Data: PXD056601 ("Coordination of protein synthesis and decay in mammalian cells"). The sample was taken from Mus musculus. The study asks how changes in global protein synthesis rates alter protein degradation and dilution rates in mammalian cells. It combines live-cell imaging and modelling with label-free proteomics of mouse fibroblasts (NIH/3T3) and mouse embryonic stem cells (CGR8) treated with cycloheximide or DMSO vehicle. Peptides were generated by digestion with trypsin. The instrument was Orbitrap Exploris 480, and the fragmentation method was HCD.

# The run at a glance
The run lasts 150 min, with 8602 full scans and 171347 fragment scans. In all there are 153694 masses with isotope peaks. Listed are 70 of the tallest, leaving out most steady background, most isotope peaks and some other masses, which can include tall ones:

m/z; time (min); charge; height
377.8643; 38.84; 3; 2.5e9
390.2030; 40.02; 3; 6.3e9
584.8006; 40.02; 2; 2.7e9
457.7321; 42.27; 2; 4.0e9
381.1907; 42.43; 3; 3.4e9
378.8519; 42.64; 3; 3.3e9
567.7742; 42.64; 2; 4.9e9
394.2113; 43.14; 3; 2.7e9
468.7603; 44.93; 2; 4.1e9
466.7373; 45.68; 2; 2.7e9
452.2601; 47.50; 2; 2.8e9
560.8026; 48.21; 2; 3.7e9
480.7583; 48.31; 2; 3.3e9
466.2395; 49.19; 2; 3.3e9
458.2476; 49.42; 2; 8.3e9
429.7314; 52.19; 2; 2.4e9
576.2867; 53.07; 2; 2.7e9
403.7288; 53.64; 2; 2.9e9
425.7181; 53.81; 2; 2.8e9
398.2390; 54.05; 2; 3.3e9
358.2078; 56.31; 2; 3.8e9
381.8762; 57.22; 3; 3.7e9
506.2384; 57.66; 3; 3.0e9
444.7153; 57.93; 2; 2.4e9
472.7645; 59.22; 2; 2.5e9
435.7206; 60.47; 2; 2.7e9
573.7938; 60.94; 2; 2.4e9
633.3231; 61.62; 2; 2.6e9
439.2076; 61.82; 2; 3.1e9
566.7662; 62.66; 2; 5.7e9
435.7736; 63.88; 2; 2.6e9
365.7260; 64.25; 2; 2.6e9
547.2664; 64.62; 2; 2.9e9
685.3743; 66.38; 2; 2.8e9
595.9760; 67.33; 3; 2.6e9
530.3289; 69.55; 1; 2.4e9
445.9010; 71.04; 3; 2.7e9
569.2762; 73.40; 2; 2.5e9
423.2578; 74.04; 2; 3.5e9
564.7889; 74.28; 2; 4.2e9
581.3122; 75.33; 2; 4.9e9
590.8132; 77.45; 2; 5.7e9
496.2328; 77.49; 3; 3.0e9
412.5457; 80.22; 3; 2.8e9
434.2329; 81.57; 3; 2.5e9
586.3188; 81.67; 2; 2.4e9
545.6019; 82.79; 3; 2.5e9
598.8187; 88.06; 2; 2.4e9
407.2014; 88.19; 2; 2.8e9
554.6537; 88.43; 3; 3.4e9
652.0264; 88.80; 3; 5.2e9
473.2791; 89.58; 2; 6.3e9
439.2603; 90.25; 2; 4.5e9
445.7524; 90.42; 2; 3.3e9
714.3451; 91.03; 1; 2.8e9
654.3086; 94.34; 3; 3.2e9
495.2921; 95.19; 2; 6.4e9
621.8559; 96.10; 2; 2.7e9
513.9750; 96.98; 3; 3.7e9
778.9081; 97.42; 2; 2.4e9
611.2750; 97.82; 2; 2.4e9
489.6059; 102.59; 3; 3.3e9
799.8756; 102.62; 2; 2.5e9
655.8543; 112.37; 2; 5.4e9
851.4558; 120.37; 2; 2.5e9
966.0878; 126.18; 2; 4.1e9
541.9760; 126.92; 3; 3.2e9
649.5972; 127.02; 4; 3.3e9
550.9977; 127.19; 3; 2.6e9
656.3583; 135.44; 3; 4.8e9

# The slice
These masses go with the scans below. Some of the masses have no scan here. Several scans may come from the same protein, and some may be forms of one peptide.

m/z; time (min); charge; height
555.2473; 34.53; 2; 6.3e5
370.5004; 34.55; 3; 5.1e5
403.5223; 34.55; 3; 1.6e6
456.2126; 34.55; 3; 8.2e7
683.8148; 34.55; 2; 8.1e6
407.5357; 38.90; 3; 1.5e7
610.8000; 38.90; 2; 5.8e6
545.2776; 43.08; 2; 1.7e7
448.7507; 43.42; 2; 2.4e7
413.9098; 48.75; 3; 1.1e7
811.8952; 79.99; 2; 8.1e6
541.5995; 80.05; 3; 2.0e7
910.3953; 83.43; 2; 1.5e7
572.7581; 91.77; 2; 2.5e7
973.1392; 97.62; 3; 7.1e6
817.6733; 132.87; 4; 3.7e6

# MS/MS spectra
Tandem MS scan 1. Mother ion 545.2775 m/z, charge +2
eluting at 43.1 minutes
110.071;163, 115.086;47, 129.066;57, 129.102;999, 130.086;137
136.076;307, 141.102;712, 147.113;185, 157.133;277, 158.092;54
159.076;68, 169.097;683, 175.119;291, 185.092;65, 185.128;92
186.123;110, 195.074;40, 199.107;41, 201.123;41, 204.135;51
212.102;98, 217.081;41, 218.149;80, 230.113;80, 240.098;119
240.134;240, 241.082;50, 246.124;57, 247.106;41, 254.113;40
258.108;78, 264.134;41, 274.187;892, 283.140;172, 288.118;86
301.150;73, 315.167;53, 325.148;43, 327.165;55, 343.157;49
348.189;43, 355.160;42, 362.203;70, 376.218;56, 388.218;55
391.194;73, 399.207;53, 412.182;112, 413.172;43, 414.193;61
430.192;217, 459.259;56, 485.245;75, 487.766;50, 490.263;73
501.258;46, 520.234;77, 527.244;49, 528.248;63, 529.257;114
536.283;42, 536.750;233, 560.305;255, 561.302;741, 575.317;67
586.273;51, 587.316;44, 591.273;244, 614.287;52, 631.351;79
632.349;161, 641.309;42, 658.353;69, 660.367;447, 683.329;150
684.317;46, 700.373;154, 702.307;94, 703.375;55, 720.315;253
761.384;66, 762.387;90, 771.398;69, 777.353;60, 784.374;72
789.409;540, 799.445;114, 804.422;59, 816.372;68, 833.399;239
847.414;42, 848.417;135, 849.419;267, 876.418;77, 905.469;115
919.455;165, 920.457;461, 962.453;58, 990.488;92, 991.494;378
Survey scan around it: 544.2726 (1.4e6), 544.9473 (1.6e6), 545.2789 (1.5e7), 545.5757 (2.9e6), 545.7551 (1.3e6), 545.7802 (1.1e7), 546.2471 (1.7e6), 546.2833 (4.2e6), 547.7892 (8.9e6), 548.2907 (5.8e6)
Putative peptide: N[Deamidated]GKEVATDVR (almost certain)
Protein: Cold shock domain-containing protein E1 (Csde1, Q91W50)
Annotation: 158.092 [y1-NH3] | 175.119 [y1] | 274.187 [y2] | 283.140 [b3-H2O] | 288.118 [internal-ATD] | 301.150 [b3] | 315.167 [internal-GKE] | 412.182 [b4-H2O] | 413.172 [b4-NH3] | 430.192 [b4] | 459.259 [y8++] | 487.766 [y9++] | 490.263 [y4] | 529.257 [b5] | 561.302 [y5] | 660.367 [y6] | 683.329 [b7-H2O] | 684.317 [b7-NH3] | 771.398 [y7-H2O] | 789.409 [y7] | 816.372 [b8]

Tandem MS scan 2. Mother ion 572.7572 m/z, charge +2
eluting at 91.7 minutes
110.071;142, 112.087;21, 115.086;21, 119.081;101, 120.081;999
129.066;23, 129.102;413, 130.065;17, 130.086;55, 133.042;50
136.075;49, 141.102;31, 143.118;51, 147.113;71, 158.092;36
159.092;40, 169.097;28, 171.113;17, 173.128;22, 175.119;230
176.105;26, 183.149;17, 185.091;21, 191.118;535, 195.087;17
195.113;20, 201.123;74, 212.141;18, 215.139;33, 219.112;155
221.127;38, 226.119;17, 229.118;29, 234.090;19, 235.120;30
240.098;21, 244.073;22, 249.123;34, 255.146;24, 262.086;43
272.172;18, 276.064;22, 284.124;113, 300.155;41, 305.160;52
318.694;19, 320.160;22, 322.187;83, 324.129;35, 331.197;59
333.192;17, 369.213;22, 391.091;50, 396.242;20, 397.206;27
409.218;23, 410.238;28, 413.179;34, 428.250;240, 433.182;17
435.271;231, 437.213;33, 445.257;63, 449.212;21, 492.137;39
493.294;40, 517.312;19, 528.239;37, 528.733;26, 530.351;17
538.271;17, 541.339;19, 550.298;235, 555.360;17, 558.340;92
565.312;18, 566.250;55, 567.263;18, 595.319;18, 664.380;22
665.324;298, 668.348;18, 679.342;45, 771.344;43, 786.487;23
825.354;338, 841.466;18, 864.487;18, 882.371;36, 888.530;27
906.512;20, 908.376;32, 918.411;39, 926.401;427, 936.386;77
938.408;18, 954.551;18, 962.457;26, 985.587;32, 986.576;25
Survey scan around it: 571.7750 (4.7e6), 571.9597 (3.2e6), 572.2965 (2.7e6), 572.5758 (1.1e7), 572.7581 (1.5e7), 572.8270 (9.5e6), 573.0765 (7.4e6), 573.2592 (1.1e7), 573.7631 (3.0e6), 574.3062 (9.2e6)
Putative peptide: AFTC[Carbamidomethyl]DDLFR (almost certain)
Protein: N-alpha-acetyltransferase 20 (Naa20, P61600)
Annotation: 112.087 [imm(R-NH3)] | 120.081 [imm(F)] | 133.042 [imm(C(cam))] | 158.092 [y1-NH3] | 175.119 [y1] | 191.118 [a2] | 201.123 [internal-DL-CO] | 219.112 [b2] | 221.127 [internal-FT-CO] | 229.118 [internal-DL] | 234.090 [internal-TC[Carbamidomethyl]-CO] | 244.073 [internal-TC[Carbamidomethyl]-H2O] | 249.123 [internal-FT] | 262.086 [internal-TC[Carbamidomethyl]] | 276.064 [internal-C[Carbamidomethyl]D] | 305.160 [y2-NH3] | 320.160 [b3] | 322.187 [y2] | 391.091 [internal-C[Carbamidomethyl]DD] | 413.179 [y6++] | 435.271 [y3] | 492.137 [internal-TC[Carbamidomethyl]DD] | 528.239 [y8-H2O++] | 550.298 [y4] | 665.324 [y5] | 825.354 [y6] | 926.401 [y7]
Probable co-eluting peptide: VKLEGHELPADLPPHLIPPSK (4+, m/z 572.57): 147.113 [y1] | 331.197 [y3] | 428.250 [y4] | 664.380 [b6] | 888.530 [y8] | 985.587 [y9]

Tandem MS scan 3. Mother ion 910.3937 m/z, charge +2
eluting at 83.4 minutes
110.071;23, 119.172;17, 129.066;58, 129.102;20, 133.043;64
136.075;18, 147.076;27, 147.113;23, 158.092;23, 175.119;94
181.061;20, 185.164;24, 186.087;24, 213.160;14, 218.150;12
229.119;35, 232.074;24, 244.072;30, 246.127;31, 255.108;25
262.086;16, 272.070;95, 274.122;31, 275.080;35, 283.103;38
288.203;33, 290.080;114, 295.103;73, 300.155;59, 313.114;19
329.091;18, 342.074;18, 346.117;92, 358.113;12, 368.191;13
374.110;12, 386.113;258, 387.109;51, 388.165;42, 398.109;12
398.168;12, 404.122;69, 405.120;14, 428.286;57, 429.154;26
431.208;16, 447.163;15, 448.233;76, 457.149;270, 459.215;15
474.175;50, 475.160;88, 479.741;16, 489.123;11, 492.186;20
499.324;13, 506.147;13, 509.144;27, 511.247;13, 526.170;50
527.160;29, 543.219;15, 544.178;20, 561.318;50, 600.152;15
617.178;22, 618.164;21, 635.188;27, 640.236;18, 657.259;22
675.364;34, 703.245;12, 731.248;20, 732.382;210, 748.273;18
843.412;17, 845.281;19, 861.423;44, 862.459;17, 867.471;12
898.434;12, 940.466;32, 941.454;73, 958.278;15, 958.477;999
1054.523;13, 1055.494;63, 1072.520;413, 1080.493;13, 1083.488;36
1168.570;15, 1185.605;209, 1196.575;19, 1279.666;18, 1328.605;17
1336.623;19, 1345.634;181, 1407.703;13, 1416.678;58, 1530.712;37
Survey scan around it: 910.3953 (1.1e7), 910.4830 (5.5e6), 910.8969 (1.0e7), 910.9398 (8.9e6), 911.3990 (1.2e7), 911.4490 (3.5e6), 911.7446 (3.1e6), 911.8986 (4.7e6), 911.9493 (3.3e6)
Putative peptide: EC[Carbamidomethyl]NAC[Carbamidomethyl]LNPEGNLC[Carbamidomethyl]IR (almost certain)
Protein: All-trans-retinol dehydrogenase [NAD(+)] ADH7 (Adh7, Q64437)
Annotation: 133.043 [imm(C(cam))] | 158.092 [y1-NH3] | 175.119 [y1] | 186.087 [internal-NA] | 232.074 [internal-AC[Carbamidomethyl]] | 246.127 [internal-C[Carbamidomethyl]L-CO] | 262.086 [a2] | 272.070 [b2-H2O] | 274.122 [internal-C[Carbamidomethyl]L] | 275.080 [internal-C[Carbamidomethyl]N] | 288.203 [y2] | 290.080 [b2] | 346.117 [internal-C[Carbamidomethyl]NA] | 386.113 [b3-H2O] | 388.165 [internal-C[Carbamidomethyl]LN] | 398.168 [internal-NPEG] | 404.122 [b3] | 447.163 [a4] | 448.233 [y3] | 457.149 [b4-H2O] | 475.160 [b4] | 479.741 [y8++] | 506.147 [internal-C[Carbamidomethyl]NAC[Carbamidomethyl]] | 511.247 [internal-PEGNL] | 561.318 [y4] | 617.178 [b5-H2O] | 618.164 [b5-NH3] | 635.188 [b5] | 675.364 [y5] | 731.248 [b6-NH3] | 732.382 [y6] | 748.273 [b6] | 843.412 [y7-H2O] | 861.423 [y7] | 940.466 [y8-H2O] | 941.454 [y8-NH3] | 958.477 [y8] | 1055.494 [y9-NH3] | 1072.520 [y9] | 1168.570 [y10-NH3] | 1185.605 [y10] | 1328.605 [y11-NH3] | 1345.634 [y11] | 1416.678 [y12] | 1530.712 [y13]

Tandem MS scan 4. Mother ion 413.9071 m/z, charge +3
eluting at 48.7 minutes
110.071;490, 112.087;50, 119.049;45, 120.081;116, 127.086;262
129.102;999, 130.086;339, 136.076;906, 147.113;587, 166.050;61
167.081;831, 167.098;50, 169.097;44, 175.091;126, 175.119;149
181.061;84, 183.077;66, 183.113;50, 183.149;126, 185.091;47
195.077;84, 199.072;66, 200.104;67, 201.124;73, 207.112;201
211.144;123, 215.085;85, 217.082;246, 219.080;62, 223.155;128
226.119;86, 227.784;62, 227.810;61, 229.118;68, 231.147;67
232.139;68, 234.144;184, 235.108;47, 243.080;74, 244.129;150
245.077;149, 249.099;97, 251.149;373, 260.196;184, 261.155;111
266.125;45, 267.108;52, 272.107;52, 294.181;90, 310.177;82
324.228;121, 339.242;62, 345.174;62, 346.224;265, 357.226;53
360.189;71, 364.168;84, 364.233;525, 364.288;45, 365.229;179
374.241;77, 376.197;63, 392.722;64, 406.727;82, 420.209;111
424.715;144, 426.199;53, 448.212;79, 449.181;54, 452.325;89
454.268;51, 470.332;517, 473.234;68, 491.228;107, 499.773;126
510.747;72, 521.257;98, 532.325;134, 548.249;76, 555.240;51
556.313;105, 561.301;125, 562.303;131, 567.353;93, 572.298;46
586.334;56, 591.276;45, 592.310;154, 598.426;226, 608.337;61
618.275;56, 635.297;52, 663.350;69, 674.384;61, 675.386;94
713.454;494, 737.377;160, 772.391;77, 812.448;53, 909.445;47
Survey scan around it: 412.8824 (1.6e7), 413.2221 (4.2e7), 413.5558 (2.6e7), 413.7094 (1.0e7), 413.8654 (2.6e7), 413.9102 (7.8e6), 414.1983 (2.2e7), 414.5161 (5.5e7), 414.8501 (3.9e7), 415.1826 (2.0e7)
Putative peptide: none found
Seems to contain ions of: HLIPAANTGESK (3+, m/z 413.22): 147.113 [y1] | 234.144 [y2] | 251.149 [b2] | 364.233 [b3] | 420.209 [y4] | 521.257 [y5] | 532.325 [b5] | 635.297 [y6]

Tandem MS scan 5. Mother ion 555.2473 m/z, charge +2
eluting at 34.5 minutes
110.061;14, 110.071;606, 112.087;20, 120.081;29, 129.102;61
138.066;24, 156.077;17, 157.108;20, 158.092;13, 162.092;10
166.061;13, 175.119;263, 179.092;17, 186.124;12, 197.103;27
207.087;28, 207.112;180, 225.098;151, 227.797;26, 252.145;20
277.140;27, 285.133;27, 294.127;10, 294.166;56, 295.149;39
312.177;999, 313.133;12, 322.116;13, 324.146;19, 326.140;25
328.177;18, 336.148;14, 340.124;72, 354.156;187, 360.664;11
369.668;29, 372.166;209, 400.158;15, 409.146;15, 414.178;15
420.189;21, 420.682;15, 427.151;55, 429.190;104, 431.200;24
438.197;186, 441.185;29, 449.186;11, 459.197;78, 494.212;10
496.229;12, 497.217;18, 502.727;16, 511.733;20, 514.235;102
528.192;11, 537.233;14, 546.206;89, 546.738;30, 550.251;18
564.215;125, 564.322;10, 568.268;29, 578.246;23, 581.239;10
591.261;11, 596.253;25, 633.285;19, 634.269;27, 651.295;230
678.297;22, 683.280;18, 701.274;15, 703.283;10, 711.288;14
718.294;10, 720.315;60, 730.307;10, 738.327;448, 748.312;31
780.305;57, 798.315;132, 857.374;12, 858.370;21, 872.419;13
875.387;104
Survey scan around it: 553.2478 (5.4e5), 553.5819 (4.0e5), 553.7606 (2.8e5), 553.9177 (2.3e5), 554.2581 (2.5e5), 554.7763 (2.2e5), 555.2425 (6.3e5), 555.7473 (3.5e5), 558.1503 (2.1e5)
Putative peptide: SFHSHSDHR (almost certain)
Protein: Cold shock domain-containing protein E1 (Csde1, Q91W50)
Annotation: 110.071 [imm(H)] | 112.087 [imm(R-NH3)] | 120.081 [imm(F)] | 157.108 [y1-H2O] | 158.092 [y1-NH3] | 175.119 [y1] | 197.103 [internal-HS-CO] | 207.087 [internal-HS-H2O] | 207.112 [a2] | 225.098 [internal-HS] | 285.133 [internal-FH] | 294.166 [y2-H2O] | 295.149 [y2-NH3] | 312.177 [y2] | 322.116 [internal-HSD-H2O] | 340.124 [internal-HSD] | 354.156 [b3-H2O] | 360.664 [y6-H2O++] | 369.668 [y6++] | 372.166 [b3] | 429.190 [y7-H2O++] | 431.200 [a4] | 438.197 [y7++] | 441.185 [b4-H2O] | 449.186 [internal-HSHS] | 459.197 [b4] | 496.229 [y4-H2O] | 502.727 [y8-H2O++] | 511.733 [y8++] | 514.235 [y4] | 546.738 [precursor-NH3++] | 578.246 [b5-H2O] | 596.253 [b5] | 633.285 [y5-H2O] | 634.269 [y5-NH3] | 651.295 [y5] | 720.315 [y6-H2O] | 738.327 [y6] | 780.305 [b7-H2O] | 798.315 [b7] | 857.374 [y7-H2O] | 875.387 [y7]

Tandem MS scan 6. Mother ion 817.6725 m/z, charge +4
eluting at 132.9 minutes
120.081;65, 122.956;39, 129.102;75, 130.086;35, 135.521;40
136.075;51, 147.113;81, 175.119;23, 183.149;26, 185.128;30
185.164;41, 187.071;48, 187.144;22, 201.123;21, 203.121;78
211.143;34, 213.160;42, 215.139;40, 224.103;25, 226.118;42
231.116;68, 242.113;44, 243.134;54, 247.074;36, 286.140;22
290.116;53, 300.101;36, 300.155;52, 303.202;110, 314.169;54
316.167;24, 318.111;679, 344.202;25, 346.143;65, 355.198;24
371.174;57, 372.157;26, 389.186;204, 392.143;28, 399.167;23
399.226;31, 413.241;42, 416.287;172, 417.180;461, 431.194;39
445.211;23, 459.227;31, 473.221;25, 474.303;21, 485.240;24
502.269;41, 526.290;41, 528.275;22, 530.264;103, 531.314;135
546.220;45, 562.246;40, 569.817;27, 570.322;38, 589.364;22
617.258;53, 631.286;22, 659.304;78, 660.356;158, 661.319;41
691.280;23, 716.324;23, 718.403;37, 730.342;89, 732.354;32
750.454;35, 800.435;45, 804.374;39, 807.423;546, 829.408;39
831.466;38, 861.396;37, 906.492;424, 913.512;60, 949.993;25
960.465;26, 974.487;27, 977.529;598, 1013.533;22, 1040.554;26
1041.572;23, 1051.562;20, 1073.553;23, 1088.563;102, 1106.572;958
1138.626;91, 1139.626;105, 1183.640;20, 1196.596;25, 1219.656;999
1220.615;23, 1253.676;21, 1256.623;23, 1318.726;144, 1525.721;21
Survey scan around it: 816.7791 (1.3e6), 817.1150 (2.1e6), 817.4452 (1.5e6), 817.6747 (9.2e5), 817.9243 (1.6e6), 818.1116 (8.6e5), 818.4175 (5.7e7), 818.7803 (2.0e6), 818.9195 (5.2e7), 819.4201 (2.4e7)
Putative peptide: unassigned

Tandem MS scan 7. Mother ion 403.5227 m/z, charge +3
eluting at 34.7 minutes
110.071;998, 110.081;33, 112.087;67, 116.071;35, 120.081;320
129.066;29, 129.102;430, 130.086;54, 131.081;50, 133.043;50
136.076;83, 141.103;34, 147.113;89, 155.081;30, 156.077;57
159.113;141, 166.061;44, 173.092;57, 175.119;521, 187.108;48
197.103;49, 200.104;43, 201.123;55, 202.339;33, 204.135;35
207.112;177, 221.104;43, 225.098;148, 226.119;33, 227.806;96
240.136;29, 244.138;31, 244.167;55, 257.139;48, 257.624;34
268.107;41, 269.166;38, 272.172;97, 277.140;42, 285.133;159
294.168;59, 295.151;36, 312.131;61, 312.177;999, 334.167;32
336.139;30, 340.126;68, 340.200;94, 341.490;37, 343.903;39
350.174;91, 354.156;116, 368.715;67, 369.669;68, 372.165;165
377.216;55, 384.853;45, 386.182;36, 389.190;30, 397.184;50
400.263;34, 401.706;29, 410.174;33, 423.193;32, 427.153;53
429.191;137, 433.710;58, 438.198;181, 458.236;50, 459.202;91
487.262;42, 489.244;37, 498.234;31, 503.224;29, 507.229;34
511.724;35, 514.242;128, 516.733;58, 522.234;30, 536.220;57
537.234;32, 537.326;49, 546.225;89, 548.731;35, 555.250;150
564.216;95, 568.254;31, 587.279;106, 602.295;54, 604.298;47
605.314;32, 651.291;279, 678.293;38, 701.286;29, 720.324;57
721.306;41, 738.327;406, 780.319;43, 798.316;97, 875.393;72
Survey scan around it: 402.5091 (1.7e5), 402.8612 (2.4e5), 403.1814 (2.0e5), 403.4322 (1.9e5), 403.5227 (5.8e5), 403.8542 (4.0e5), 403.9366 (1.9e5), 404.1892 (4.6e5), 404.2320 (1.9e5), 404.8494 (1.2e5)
Against scan 5, the neutral mass is about 99.07 Da heavier. Shared peaks include that scan's y2, y4, y5, y6, y6++, y7, y7++ and y8++.
Putative peptide: VSFHSHSDHR (almost certain)
Protein: Cold shock domain-containing protein E1 (Csde1, Q91W50)
Annotation: 110.071 [imm(H)] | 112.087 [imm(R-NH3)] | 120.081 [imm(F)] | 159.113 [a2] | 175.119 [y1] | 187.108 [b2] | 197.103 [internal-HS-CO] | 225.098 [internal-HS] | 257.139 [internal-FH-CO] | 257.624 [y4++] | 285.133 [internal-FH] | 294.168 [y2-H2O] | 295.151 [y2-NH3] | 312.131 [internal-SHS] | 312.177 [y2] | 340.126 [internal-HSD] | 341.490 [y8+++] | 354.156 [internal-SFH-H2O] | 369.669 [y6++] | 372.165 [internal-SFH] | 410.174 [y3-NH3] | 429.191 [y7-H2O++] | 438.198 [y7++] | 459.202 [internal-SFHS] | 503.224 [y8-NH3++] | 511.724 [y8++] | 514.242 [y4] | 555.250 [y9++] | 651.291 [y5] | 720.324 [y6-H2O] | 721.306 [y6-NH3] | 738.327 [y6] | 875.393 [y7]

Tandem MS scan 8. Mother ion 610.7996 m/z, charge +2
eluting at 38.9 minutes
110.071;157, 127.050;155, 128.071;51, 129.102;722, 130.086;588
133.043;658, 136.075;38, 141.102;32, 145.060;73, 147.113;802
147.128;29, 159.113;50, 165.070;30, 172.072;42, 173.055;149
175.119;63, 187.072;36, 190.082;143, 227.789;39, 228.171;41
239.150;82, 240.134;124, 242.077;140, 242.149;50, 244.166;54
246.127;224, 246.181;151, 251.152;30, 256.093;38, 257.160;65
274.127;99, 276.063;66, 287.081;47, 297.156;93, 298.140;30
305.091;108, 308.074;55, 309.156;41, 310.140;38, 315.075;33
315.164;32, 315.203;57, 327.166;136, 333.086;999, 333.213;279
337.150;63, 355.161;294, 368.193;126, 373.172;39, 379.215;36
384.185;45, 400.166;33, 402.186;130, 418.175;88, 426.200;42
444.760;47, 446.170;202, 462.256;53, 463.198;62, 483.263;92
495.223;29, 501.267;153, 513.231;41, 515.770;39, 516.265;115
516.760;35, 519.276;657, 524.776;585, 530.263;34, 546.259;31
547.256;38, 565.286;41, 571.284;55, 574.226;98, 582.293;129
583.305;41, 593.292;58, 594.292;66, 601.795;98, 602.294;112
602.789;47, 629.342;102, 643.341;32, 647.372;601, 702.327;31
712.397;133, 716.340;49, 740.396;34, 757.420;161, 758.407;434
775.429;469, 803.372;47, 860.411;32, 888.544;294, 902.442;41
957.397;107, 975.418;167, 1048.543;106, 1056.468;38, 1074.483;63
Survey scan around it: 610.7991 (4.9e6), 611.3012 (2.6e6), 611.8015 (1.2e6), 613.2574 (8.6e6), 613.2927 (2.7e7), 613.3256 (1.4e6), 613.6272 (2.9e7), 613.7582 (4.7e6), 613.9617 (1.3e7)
Putative peptide: GDC[Carbamidomethyl]LQKGESVK (almost certain)
Protein: Cold shock domain-containing protein E1 (Csde1, Q91W50)
Annotation: 129.102 [y1-H2O] | 130.086 [y1-NH3] | 133.043 [imm(C(cam))] | 145.060 [a2] | 147.113 [y1] | 173.055 [b2] | 187.072 [internal-GE] | 228.171 [y2-H2O] | 242.149 [internal-LQ] | 246.181 [y2] | 257.160 [internal-QK] | 276.063 [internal-DC[Carbamidomethyl]] | 297.156 [internal-KGE-H2O] | 305.091 [a3] | 315.075 [b3-H2O] | 315.164 [internal-KGE] | 315.203 [y3-H2O] | 333.086 [b3] | 333.213 [y3] | 373.172 [internal-GESV] | 379.215 [y7-H2O++] | 418.175 [a4] | 444.760 [y8++] | 446.170 [b4] | 462.256 [y4] | 501.267 [y5-H2O] | 515.770 [y9-H2O++] | 516.265 [y9-NH3++] | 519.276 [y5] | 524.776 [y9++] | 574.226 [b5] | 582.293 [y10++] | 601.795 [precursor-H2O++] | 602.294 [precursor-H2O++ M+1] | 647.372 [y6] | 702.327 [b6] | 757.420 [y7-H2O] | 758.407 [y7-NH3] | 775.429 [y7] | 975.418 [b9] | 1048.543 [y9] | 1056.468 [b10-H2O] | 1074.483 [b10]

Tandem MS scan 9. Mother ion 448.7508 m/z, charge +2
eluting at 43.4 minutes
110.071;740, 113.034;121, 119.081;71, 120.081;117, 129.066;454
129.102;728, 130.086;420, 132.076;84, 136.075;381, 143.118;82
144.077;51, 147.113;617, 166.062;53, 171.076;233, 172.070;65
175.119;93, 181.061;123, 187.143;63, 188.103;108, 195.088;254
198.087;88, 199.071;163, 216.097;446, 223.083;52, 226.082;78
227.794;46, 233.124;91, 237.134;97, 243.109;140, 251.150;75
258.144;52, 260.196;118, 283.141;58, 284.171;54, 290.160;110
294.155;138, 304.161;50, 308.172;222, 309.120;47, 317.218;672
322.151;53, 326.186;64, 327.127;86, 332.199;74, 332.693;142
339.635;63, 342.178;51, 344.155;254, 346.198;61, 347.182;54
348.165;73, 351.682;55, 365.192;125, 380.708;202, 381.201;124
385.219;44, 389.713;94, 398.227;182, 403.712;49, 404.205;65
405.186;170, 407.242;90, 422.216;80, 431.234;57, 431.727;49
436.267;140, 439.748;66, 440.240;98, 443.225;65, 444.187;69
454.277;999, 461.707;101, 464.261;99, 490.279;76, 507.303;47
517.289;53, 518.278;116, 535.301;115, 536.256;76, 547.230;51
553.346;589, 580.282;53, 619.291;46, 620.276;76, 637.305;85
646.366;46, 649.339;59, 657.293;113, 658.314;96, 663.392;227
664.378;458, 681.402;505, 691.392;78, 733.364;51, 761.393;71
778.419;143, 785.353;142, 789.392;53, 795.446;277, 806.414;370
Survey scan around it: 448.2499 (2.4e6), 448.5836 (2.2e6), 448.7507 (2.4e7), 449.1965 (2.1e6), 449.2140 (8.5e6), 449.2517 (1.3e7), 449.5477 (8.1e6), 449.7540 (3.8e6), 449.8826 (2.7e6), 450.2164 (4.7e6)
Putative peptide: TNQVHGLK (almost certain)
Protein: 26S proteasome non-ATPase regulatory subunit 7 (Psmd7, P26516)
Annotation: 110.071 [imm(H)] | 129.102 [y1-H2O] | 130.086 [y1-NH3] | 147.113 [y1] | 188.103 [a2] | 195.088 [internal-HG] | 198.087 [b2-H2O] | 199.071 [b2-NH3] | 216.097 [b2] | 237.134 [internal-VH] | 243.109 [internal-NQ] | 260.196 [y2] | 294.155 [internal-VHG] | 308.172 [internal-HGL] | 317.218 [y3] | 327.127 [b3-NH3] | 332.693 [y6-NH3++] | 342.178 [internal-NQV] | 344.155 [b3] | 365.192 [internal-QVH] | 389.713 [y7-NH3++] | 398.227 [y7++] | 407.242 [internal-VHGL] | 422.216 [internal-QVHG] | 436.267 [y4-H2O] | 439.748 [precursor-H2O++] | 440.240 [precursor-NH3++] | 443.225 [b4] | 454.277 [y4] | 553.346 [y5] | 580.282 [b5] | 619.291 [b6-H2O] | 620.276 [b6-NH3] | 637.305 [b6] | 664.378 [y6-NH3] | 681.402 [y6] | 733.364 [b7-NH3] | 778.419 [y7-NH3] | 795.446 [y7]

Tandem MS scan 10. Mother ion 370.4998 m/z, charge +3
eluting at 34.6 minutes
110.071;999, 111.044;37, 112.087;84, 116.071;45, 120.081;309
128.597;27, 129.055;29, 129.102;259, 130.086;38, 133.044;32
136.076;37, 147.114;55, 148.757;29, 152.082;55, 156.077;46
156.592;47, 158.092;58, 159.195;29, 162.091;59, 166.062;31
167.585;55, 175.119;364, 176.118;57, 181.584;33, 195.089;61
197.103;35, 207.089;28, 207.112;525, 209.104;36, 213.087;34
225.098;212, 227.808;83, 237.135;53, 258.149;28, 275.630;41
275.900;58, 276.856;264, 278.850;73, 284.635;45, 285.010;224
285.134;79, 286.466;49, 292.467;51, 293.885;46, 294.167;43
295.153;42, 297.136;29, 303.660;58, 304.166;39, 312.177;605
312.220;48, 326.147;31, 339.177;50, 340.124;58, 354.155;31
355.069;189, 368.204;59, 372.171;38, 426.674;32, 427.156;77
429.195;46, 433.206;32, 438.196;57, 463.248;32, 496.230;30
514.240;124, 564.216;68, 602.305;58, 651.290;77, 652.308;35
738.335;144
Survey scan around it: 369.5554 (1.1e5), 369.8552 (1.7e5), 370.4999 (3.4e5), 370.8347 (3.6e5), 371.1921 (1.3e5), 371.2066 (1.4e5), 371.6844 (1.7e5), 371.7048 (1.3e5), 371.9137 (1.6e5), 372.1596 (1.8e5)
The same neutral mass as scan 5, at another charge and at about the same time. The peaks in common include that scan's b3, y1, y2, y4, y5, y6 and y7++.
Putative peptide: SFHSHSDHR (almost certain)
Protein: Cold shock domain-containing protein E1 (Csde1, Q91W50)
Annotation: 110.071 [imm(H)] | 112.087 [imm(R-NH3)] | 120.081 [imm(F)] | 156.592 [y2++] | 158.092 [y1-NH3] | 175.119 [y1] | 197.103 [internal-HS-CO] | 207.089 [internal-HS-H2O] | 207.112 [a2] | 225.098 [internal-HS] | 285.134 [internal-FH] | 292.467 [y7+++] | 294.167 [y2-H2O] | 295.153 [y2-NH3] | 312.177 [y2] | 326.147 [y5++] | 340.124 [internal-HSD] | 354.155 [b3-H2O] | 372.171 [b3] | 427.156 [internal-SHSD] | 429.195 [y7-H2O++] | 438.196 [y7++] | 496.230 [y4-H2O] | 514.240 [y4] | 651.290 [y5] | 738.335 [y6]

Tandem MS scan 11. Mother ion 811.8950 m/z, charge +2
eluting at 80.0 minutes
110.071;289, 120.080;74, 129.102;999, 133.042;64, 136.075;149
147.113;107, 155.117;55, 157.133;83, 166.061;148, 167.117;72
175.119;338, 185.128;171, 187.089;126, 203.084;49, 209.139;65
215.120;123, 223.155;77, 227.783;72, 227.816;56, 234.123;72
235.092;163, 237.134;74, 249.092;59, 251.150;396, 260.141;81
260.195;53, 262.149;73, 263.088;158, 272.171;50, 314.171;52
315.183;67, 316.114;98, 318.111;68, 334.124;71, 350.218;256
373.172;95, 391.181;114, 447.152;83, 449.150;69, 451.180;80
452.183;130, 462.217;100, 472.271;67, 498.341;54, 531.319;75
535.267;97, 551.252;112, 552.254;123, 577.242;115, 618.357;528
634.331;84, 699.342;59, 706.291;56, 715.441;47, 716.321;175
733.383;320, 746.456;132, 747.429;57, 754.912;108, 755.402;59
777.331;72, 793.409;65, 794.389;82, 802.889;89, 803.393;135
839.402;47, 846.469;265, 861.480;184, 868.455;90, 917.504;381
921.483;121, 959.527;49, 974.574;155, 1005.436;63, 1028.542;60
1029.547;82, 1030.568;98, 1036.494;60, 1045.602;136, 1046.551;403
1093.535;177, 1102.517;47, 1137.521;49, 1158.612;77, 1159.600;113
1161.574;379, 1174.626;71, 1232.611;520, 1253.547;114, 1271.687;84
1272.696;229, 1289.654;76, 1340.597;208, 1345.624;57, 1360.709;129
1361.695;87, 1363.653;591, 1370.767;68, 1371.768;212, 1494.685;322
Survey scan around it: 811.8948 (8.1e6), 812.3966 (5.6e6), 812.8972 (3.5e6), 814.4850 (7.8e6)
Putative peptide: KMMADEALDSGLVSR (almost certain)
Protein: Delta(3,5)-Delta(2,4)-dienoyl-CoA isomerase, mitochondrial (Ech1, O35459)
Annotation: 175.119 [y1] | 260.141 [b2] | 262.149 [y2] | 314.171 [internal-EAL] | 316.114 [internal-ADE] | 318.111 [internal-MAD] | 334.124 [internal-MMA] | 373.172 [b3-H2O] | 391.181 [b3] | 447.152 [internal-MADE] | 449.150 [internal-MMAD] | 462.217 [b4] | 531.319 [y5] | 577.242 [b5] | 618.357 [y6] | 706.291 [b6] | 716.321 [b14-NH3++] | 733.383 [y7] | 777.331 [b7] | 802.889 [precursor-H2O++] | 803.393 [precursor-NH3++] | 846.469 [y8] | 917.504 [y9] | 1005.436 [b9] | 1028.542 [y10-H2O] | 1046.551 [y10] | 1161.574 [y11] | 1232.611 [y12] | 1345.624 [y13-H2O] | 1363.653 [y13] | 1494.685 [y14]

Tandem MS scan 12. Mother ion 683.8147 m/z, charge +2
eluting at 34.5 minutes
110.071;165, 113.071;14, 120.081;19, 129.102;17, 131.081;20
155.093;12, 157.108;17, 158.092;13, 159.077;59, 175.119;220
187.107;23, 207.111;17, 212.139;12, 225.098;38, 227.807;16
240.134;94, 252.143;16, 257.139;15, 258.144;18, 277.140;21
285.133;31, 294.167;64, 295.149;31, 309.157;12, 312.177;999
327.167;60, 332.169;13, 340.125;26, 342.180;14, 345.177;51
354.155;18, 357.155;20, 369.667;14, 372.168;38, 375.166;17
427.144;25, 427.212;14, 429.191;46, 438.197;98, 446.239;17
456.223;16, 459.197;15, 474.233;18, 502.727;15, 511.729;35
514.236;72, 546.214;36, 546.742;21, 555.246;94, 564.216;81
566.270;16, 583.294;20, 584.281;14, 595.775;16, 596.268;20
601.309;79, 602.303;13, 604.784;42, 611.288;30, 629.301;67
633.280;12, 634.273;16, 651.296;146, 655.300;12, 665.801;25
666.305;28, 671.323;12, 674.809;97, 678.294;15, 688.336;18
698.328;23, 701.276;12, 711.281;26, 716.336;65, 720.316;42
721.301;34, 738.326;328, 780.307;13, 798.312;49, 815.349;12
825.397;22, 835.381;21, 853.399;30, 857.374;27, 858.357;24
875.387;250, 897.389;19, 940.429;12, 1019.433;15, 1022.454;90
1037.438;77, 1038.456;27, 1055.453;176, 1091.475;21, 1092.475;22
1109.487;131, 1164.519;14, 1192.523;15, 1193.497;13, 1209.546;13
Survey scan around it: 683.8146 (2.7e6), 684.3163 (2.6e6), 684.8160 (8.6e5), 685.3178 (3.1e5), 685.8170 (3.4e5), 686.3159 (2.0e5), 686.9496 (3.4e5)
Against scan 7, this peptide measures about 158.07 Da heavier. The two peak together, so the shorter may have broken off the longer in the ion source. Recurring here: that scan's y4, y5, y6, y6++, y7, y7++, y8++ and y9++. Moved by the same mass: scan 7's b2 to 345.177 (b4 here).
Putative peptide: GTVSFHSHSDHR (almost certain)
Protein: Cold shock domain-containing protein E1 (Csde1, Q91W50)
Annotation: 110.071 [imm(H)] | 120.081 [imm(F)] | 131.081 [a2] | 157.108 [y1-H2O] | 158.092 [y1-NH3] | 159.077 [b2] | 175.119 [y1] | 187.107 [internal-VS] | 225.098 [internal-HS] | 240.134 [b3-H2O] | 257.139 [internal-FH-CO] | 258.144 [b3] | 285.133 [internal-FH] | 294.167 [y2-H2O] | 295.149 [y2-NH3] | 312.177 [y2] | 327.167 [b4-H2O] | 340.125 [internal-HSD] | 345.177 [b4] | 354.155 [internal-SFH-H2O] | 369.667 [y6++] | 372.168 [internal-SFH] | 429.191 [y7-H2O++] | 438.197 [y7++] | 459.197 [internal-SFHS] | 474.233 [b5-H2O] | 502.727 [y8-H2O++] | 511.729 [y8++] | 514.236 [y4] | 555.246 [y9++] | 595.775 [y10-H2O++] | 596.268 [y10-NH3++] | 601.309 [a6] | 604.784 [y10++] | 611.288 [b6-H2O] | 629.301 [b6] | 633.280 [y5-H2O] | 634.273 [y5-NH3] | 651.296 [y5] | 655.300 [y11++] | 674.809 [precursor-H2O++] | 688.336 [a7] | 698.328 [b7-H2O] | 716.336 [b7] | 720.316 [y6-H2O] | 721.301 [y6-NH3] | 738.326 [y6] | 825.397 [a8] | 835.381 [b8-H2O] | 853.399 [b8] | 857.374 [y7-H2O] | 858.357 [y7-NH3] | 875.387 [y7] | 940.429 [b9] | 1022.454 [y8] | 1037.438 [b10-H2O] | 1055.453 [b10] | 1091.475 [y9-H2O] | 1092.475 [y9-H2O M+1] | 1109.487 [y9] | 1164.519 [a11] | 1192.523 [b11]

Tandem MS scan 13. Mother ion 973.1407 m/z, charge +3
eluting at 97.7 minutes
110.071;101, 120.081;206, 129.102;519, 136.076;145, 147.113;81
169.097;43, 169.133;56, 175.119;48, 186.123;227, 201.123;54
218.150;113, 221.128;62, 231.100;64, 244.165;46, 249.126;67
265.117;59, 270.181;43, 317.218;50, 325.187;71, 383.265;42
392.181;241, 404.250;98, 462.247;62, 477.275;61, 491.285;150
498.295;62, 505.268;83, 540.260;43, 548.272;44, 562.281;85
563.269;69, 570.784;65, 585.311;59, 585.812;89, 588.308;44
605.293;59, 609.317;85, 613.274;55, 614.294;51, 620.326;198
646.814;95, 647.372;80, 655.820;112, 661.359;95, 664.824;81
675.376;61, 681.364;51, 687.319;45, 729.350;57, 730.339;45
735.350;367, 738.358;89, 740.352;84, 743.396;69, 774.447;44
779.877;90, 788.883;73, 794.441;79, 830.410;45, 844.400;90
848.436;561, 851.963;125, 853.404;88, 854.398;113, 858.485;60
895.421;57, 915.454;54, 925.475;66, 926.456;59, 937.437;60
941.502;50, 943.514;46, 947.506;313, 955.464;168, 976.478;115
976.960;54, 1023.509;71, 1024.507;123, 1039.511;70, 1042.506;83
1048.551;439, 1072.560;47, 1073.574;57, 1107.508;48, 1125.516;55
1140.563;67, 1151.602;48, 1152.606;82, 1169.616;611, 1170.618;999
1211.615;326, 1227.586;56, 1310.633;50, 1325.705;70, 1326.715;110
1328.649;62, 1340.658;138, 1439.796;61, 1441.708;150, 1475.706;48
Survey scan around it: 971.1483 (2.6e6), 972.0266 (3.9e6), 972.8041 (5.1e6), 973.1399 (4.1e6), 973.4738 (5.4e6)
Putative peptide: GKPVQHFMNTSTFTEYTVLDESSVAK at M+1 (almost certain)
Protein: All-trans-retinol dehydrogenase [NAD(+)] ADH7 (Adh7, Q64437)
Annotation: 110.071 [imm(H)] | 120.081 [imm(F)] | 129.102 [y1-H2O] | 136.076 [imm(Y)] | 147.113 [y1] | 169.097 [b2-NH3] | 186.123 [b2] | 201.123 [y2-NH3] | 218.150 [y2] | 265.117 [internal-YT] | 317.218 [y3] | 325.187 [internal-PVQ] | 404.250 [y4] | 462.247 [internal-PVQH] | 491.285 [y5] | 570.784 [b10++] | 605.293 [b11-H2O++] | 609.317 [internal-PVQHF] | 614.294 [b11++] | 620.326 [y6] | 655.820 [b12-H2O++] | 664.824 [b12++] | 729.350 [b13-H2O++] | 735.350 [y7] | 738.358 [b13++] | 740.352 [internal-PVQHFM] | 779.877 [b14-H2O++] | 788.883 [b14++] | 844.400 [b15-H2O++] | 848.436 [y8] | 853.404 [b15++] | 925.475 [b8] | 947.506 [y9] | 1039.511 [b9] | 1048.551 [y10] | 1140.563 [b10] | 1211.615 [y11] | 1227.586 [b11] | 1310.633 [b12-H2O] | 1328.649 [b12] | 1340.658 [y12] | 1441.708 [y13] | 1475.706 [b13]

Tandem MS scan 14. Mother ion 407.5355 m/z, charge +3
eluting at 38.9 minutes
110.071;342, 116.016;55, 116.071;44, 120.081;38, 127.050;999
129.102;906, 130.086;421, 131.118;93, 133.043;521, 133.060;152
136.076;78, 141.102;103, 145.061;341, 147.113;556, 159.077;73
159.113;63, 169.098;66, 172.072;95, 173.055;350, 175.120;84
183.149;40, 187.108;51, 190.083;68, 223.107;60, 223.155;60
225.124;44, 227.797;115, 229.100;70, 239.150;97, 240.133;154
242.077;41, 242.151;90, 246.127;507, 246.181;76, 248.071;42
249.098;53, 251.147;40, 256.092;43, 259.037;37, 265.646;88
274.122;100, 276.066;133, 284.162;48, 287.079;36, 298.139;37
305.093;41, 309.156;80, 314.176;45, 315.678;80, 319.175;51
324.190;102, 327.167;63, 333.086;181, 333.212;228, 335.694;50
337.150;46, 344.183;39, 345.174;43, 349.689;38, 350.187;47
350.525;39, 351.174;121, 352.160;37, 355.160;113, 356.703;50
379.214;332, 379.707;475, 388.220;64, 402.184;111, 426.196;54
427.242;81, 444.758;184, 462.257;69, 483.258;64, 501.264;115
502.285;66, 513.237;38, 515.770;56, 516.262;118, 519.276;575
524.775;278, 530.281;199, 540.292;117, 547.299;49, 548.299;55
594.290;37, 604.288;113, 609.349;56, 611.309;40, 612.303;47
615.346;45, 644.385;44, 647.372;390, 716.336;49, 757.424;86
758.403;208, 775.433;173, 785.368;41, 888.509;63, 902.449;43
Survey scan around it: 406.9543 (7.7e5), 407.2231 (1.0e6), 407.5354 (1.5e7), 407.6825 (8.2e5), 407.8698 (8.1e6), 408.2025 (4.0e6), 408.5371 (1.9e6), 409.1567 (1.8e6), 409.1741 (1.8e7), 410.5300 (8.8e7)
Same neutral mass as scan 8, in a different charge state and at about the same time. Recurring here: that scan's y2, y3, y4, y5, y6, y7, y8++ and y9++.
Putative peptide: GDC[Carbamidomethyl]LQKGESVK (almost certain)
Protein: Cold shock domain-containing protein E1 (Csde1, Q91W50)
Annotation: 129.102 [y1-H2O] | 130.086 [y1-NH3] | 133.043 [imm(C(cam))] | 145.061 [a2] | 147.113 [y1] | 159.113 [internal-SV-CO] | 169.098 [internal-SV-H2O] | 173.055 [b2] | 187.108 [internal-SV] | 242.151 [internal-LQ] | 246.127 [internal-C[Carbamidomethyl]L-CO] | 246.181 [y2] | 248.071 [internal-DC[Carbamidomethyl]-CO] | 274.122 [internal-C[Carbamidomethyl]L] | 276.066 [internal-DC[Carbamidomethyl]] | 305.093 [a3] | 315.678 [y6-NH3++] | 324.190 [y6++] | 333.086 [b3] | 333.212 [y3] | 350.187 [y9+++] | 379.214 [y7-H2O++] | 379.707 [y7-NH3++] | 388.220 [y7++] | 444.758 [y8++] | 462.257 [y4] | 501.264 [y5-H2O] | 515.770 [y9-H2O++] | 516.262 [y9-NH3++] | 519.276 [y5] | 524.775 [y9++] | 647.372 [y6] | 757.424 [y7-H2O] | 758.403 [y7-NH3] | 775.433 [y7] | 888.509 [y8]

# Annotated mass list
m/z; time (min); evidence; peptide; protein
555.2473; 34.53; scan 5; SFHSHSDHR; Csde1
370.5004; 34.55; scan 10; SFHSHSDHR; Csde1
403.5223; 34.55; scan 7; VSFHSHSDHR; Csde1
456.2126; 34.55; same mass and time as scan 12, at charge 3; GTVSFHSHSDHR; Csde1
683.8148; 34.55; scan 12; GTVSFHSHSDHR; Csde1
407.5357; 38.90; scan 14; GDC[Carbamidomethyl]LQKGESVK; Csde1
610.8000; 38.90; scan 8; GDC[Carbamidomethyl]LQKGESVK; Csde1
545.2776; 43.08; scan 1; N[Deamidated]GKEVATDVR; Csde1
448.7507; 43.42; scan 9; TNQVHGLK; Psmd7
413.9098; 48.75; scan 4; unknown; -
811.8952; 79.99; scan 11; KMMADEALDSGLVSR; Ech1
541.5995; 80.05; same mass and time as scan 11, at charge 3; KMMADEALDSGLVSR; Ech1
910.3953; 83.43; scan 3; EC[Carbamidomethyl]NAC[Carbamidomethyl]LNPEGNLC[Carbamidomethyl]IR; Adh7
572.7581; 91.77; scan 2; AFTC[Carbamidomethyl]DDLFR; Naa20
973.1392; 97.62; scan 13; GKPVQHFMNTSTFTEYTVLDESSVAK at M+1; Adh7
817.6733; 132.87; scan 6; unknown; -

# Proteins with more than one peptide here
- Scans 1, 5, 7, 8, 10, 12 and 14: 5 peptides of Cold shock domain-containing protein E1 (Csde1, Q91W50). These scans cover residues 237-246, 416-427 and 643-653 of its 798 residues.
- Scans 3 and 13: 2 peptides of All-trans-retinol dehydrogenase [NAD(+)] ADH7 (Adh7, Q64437). These scans cover residues 100-114 and 134-159 of its 374 residues.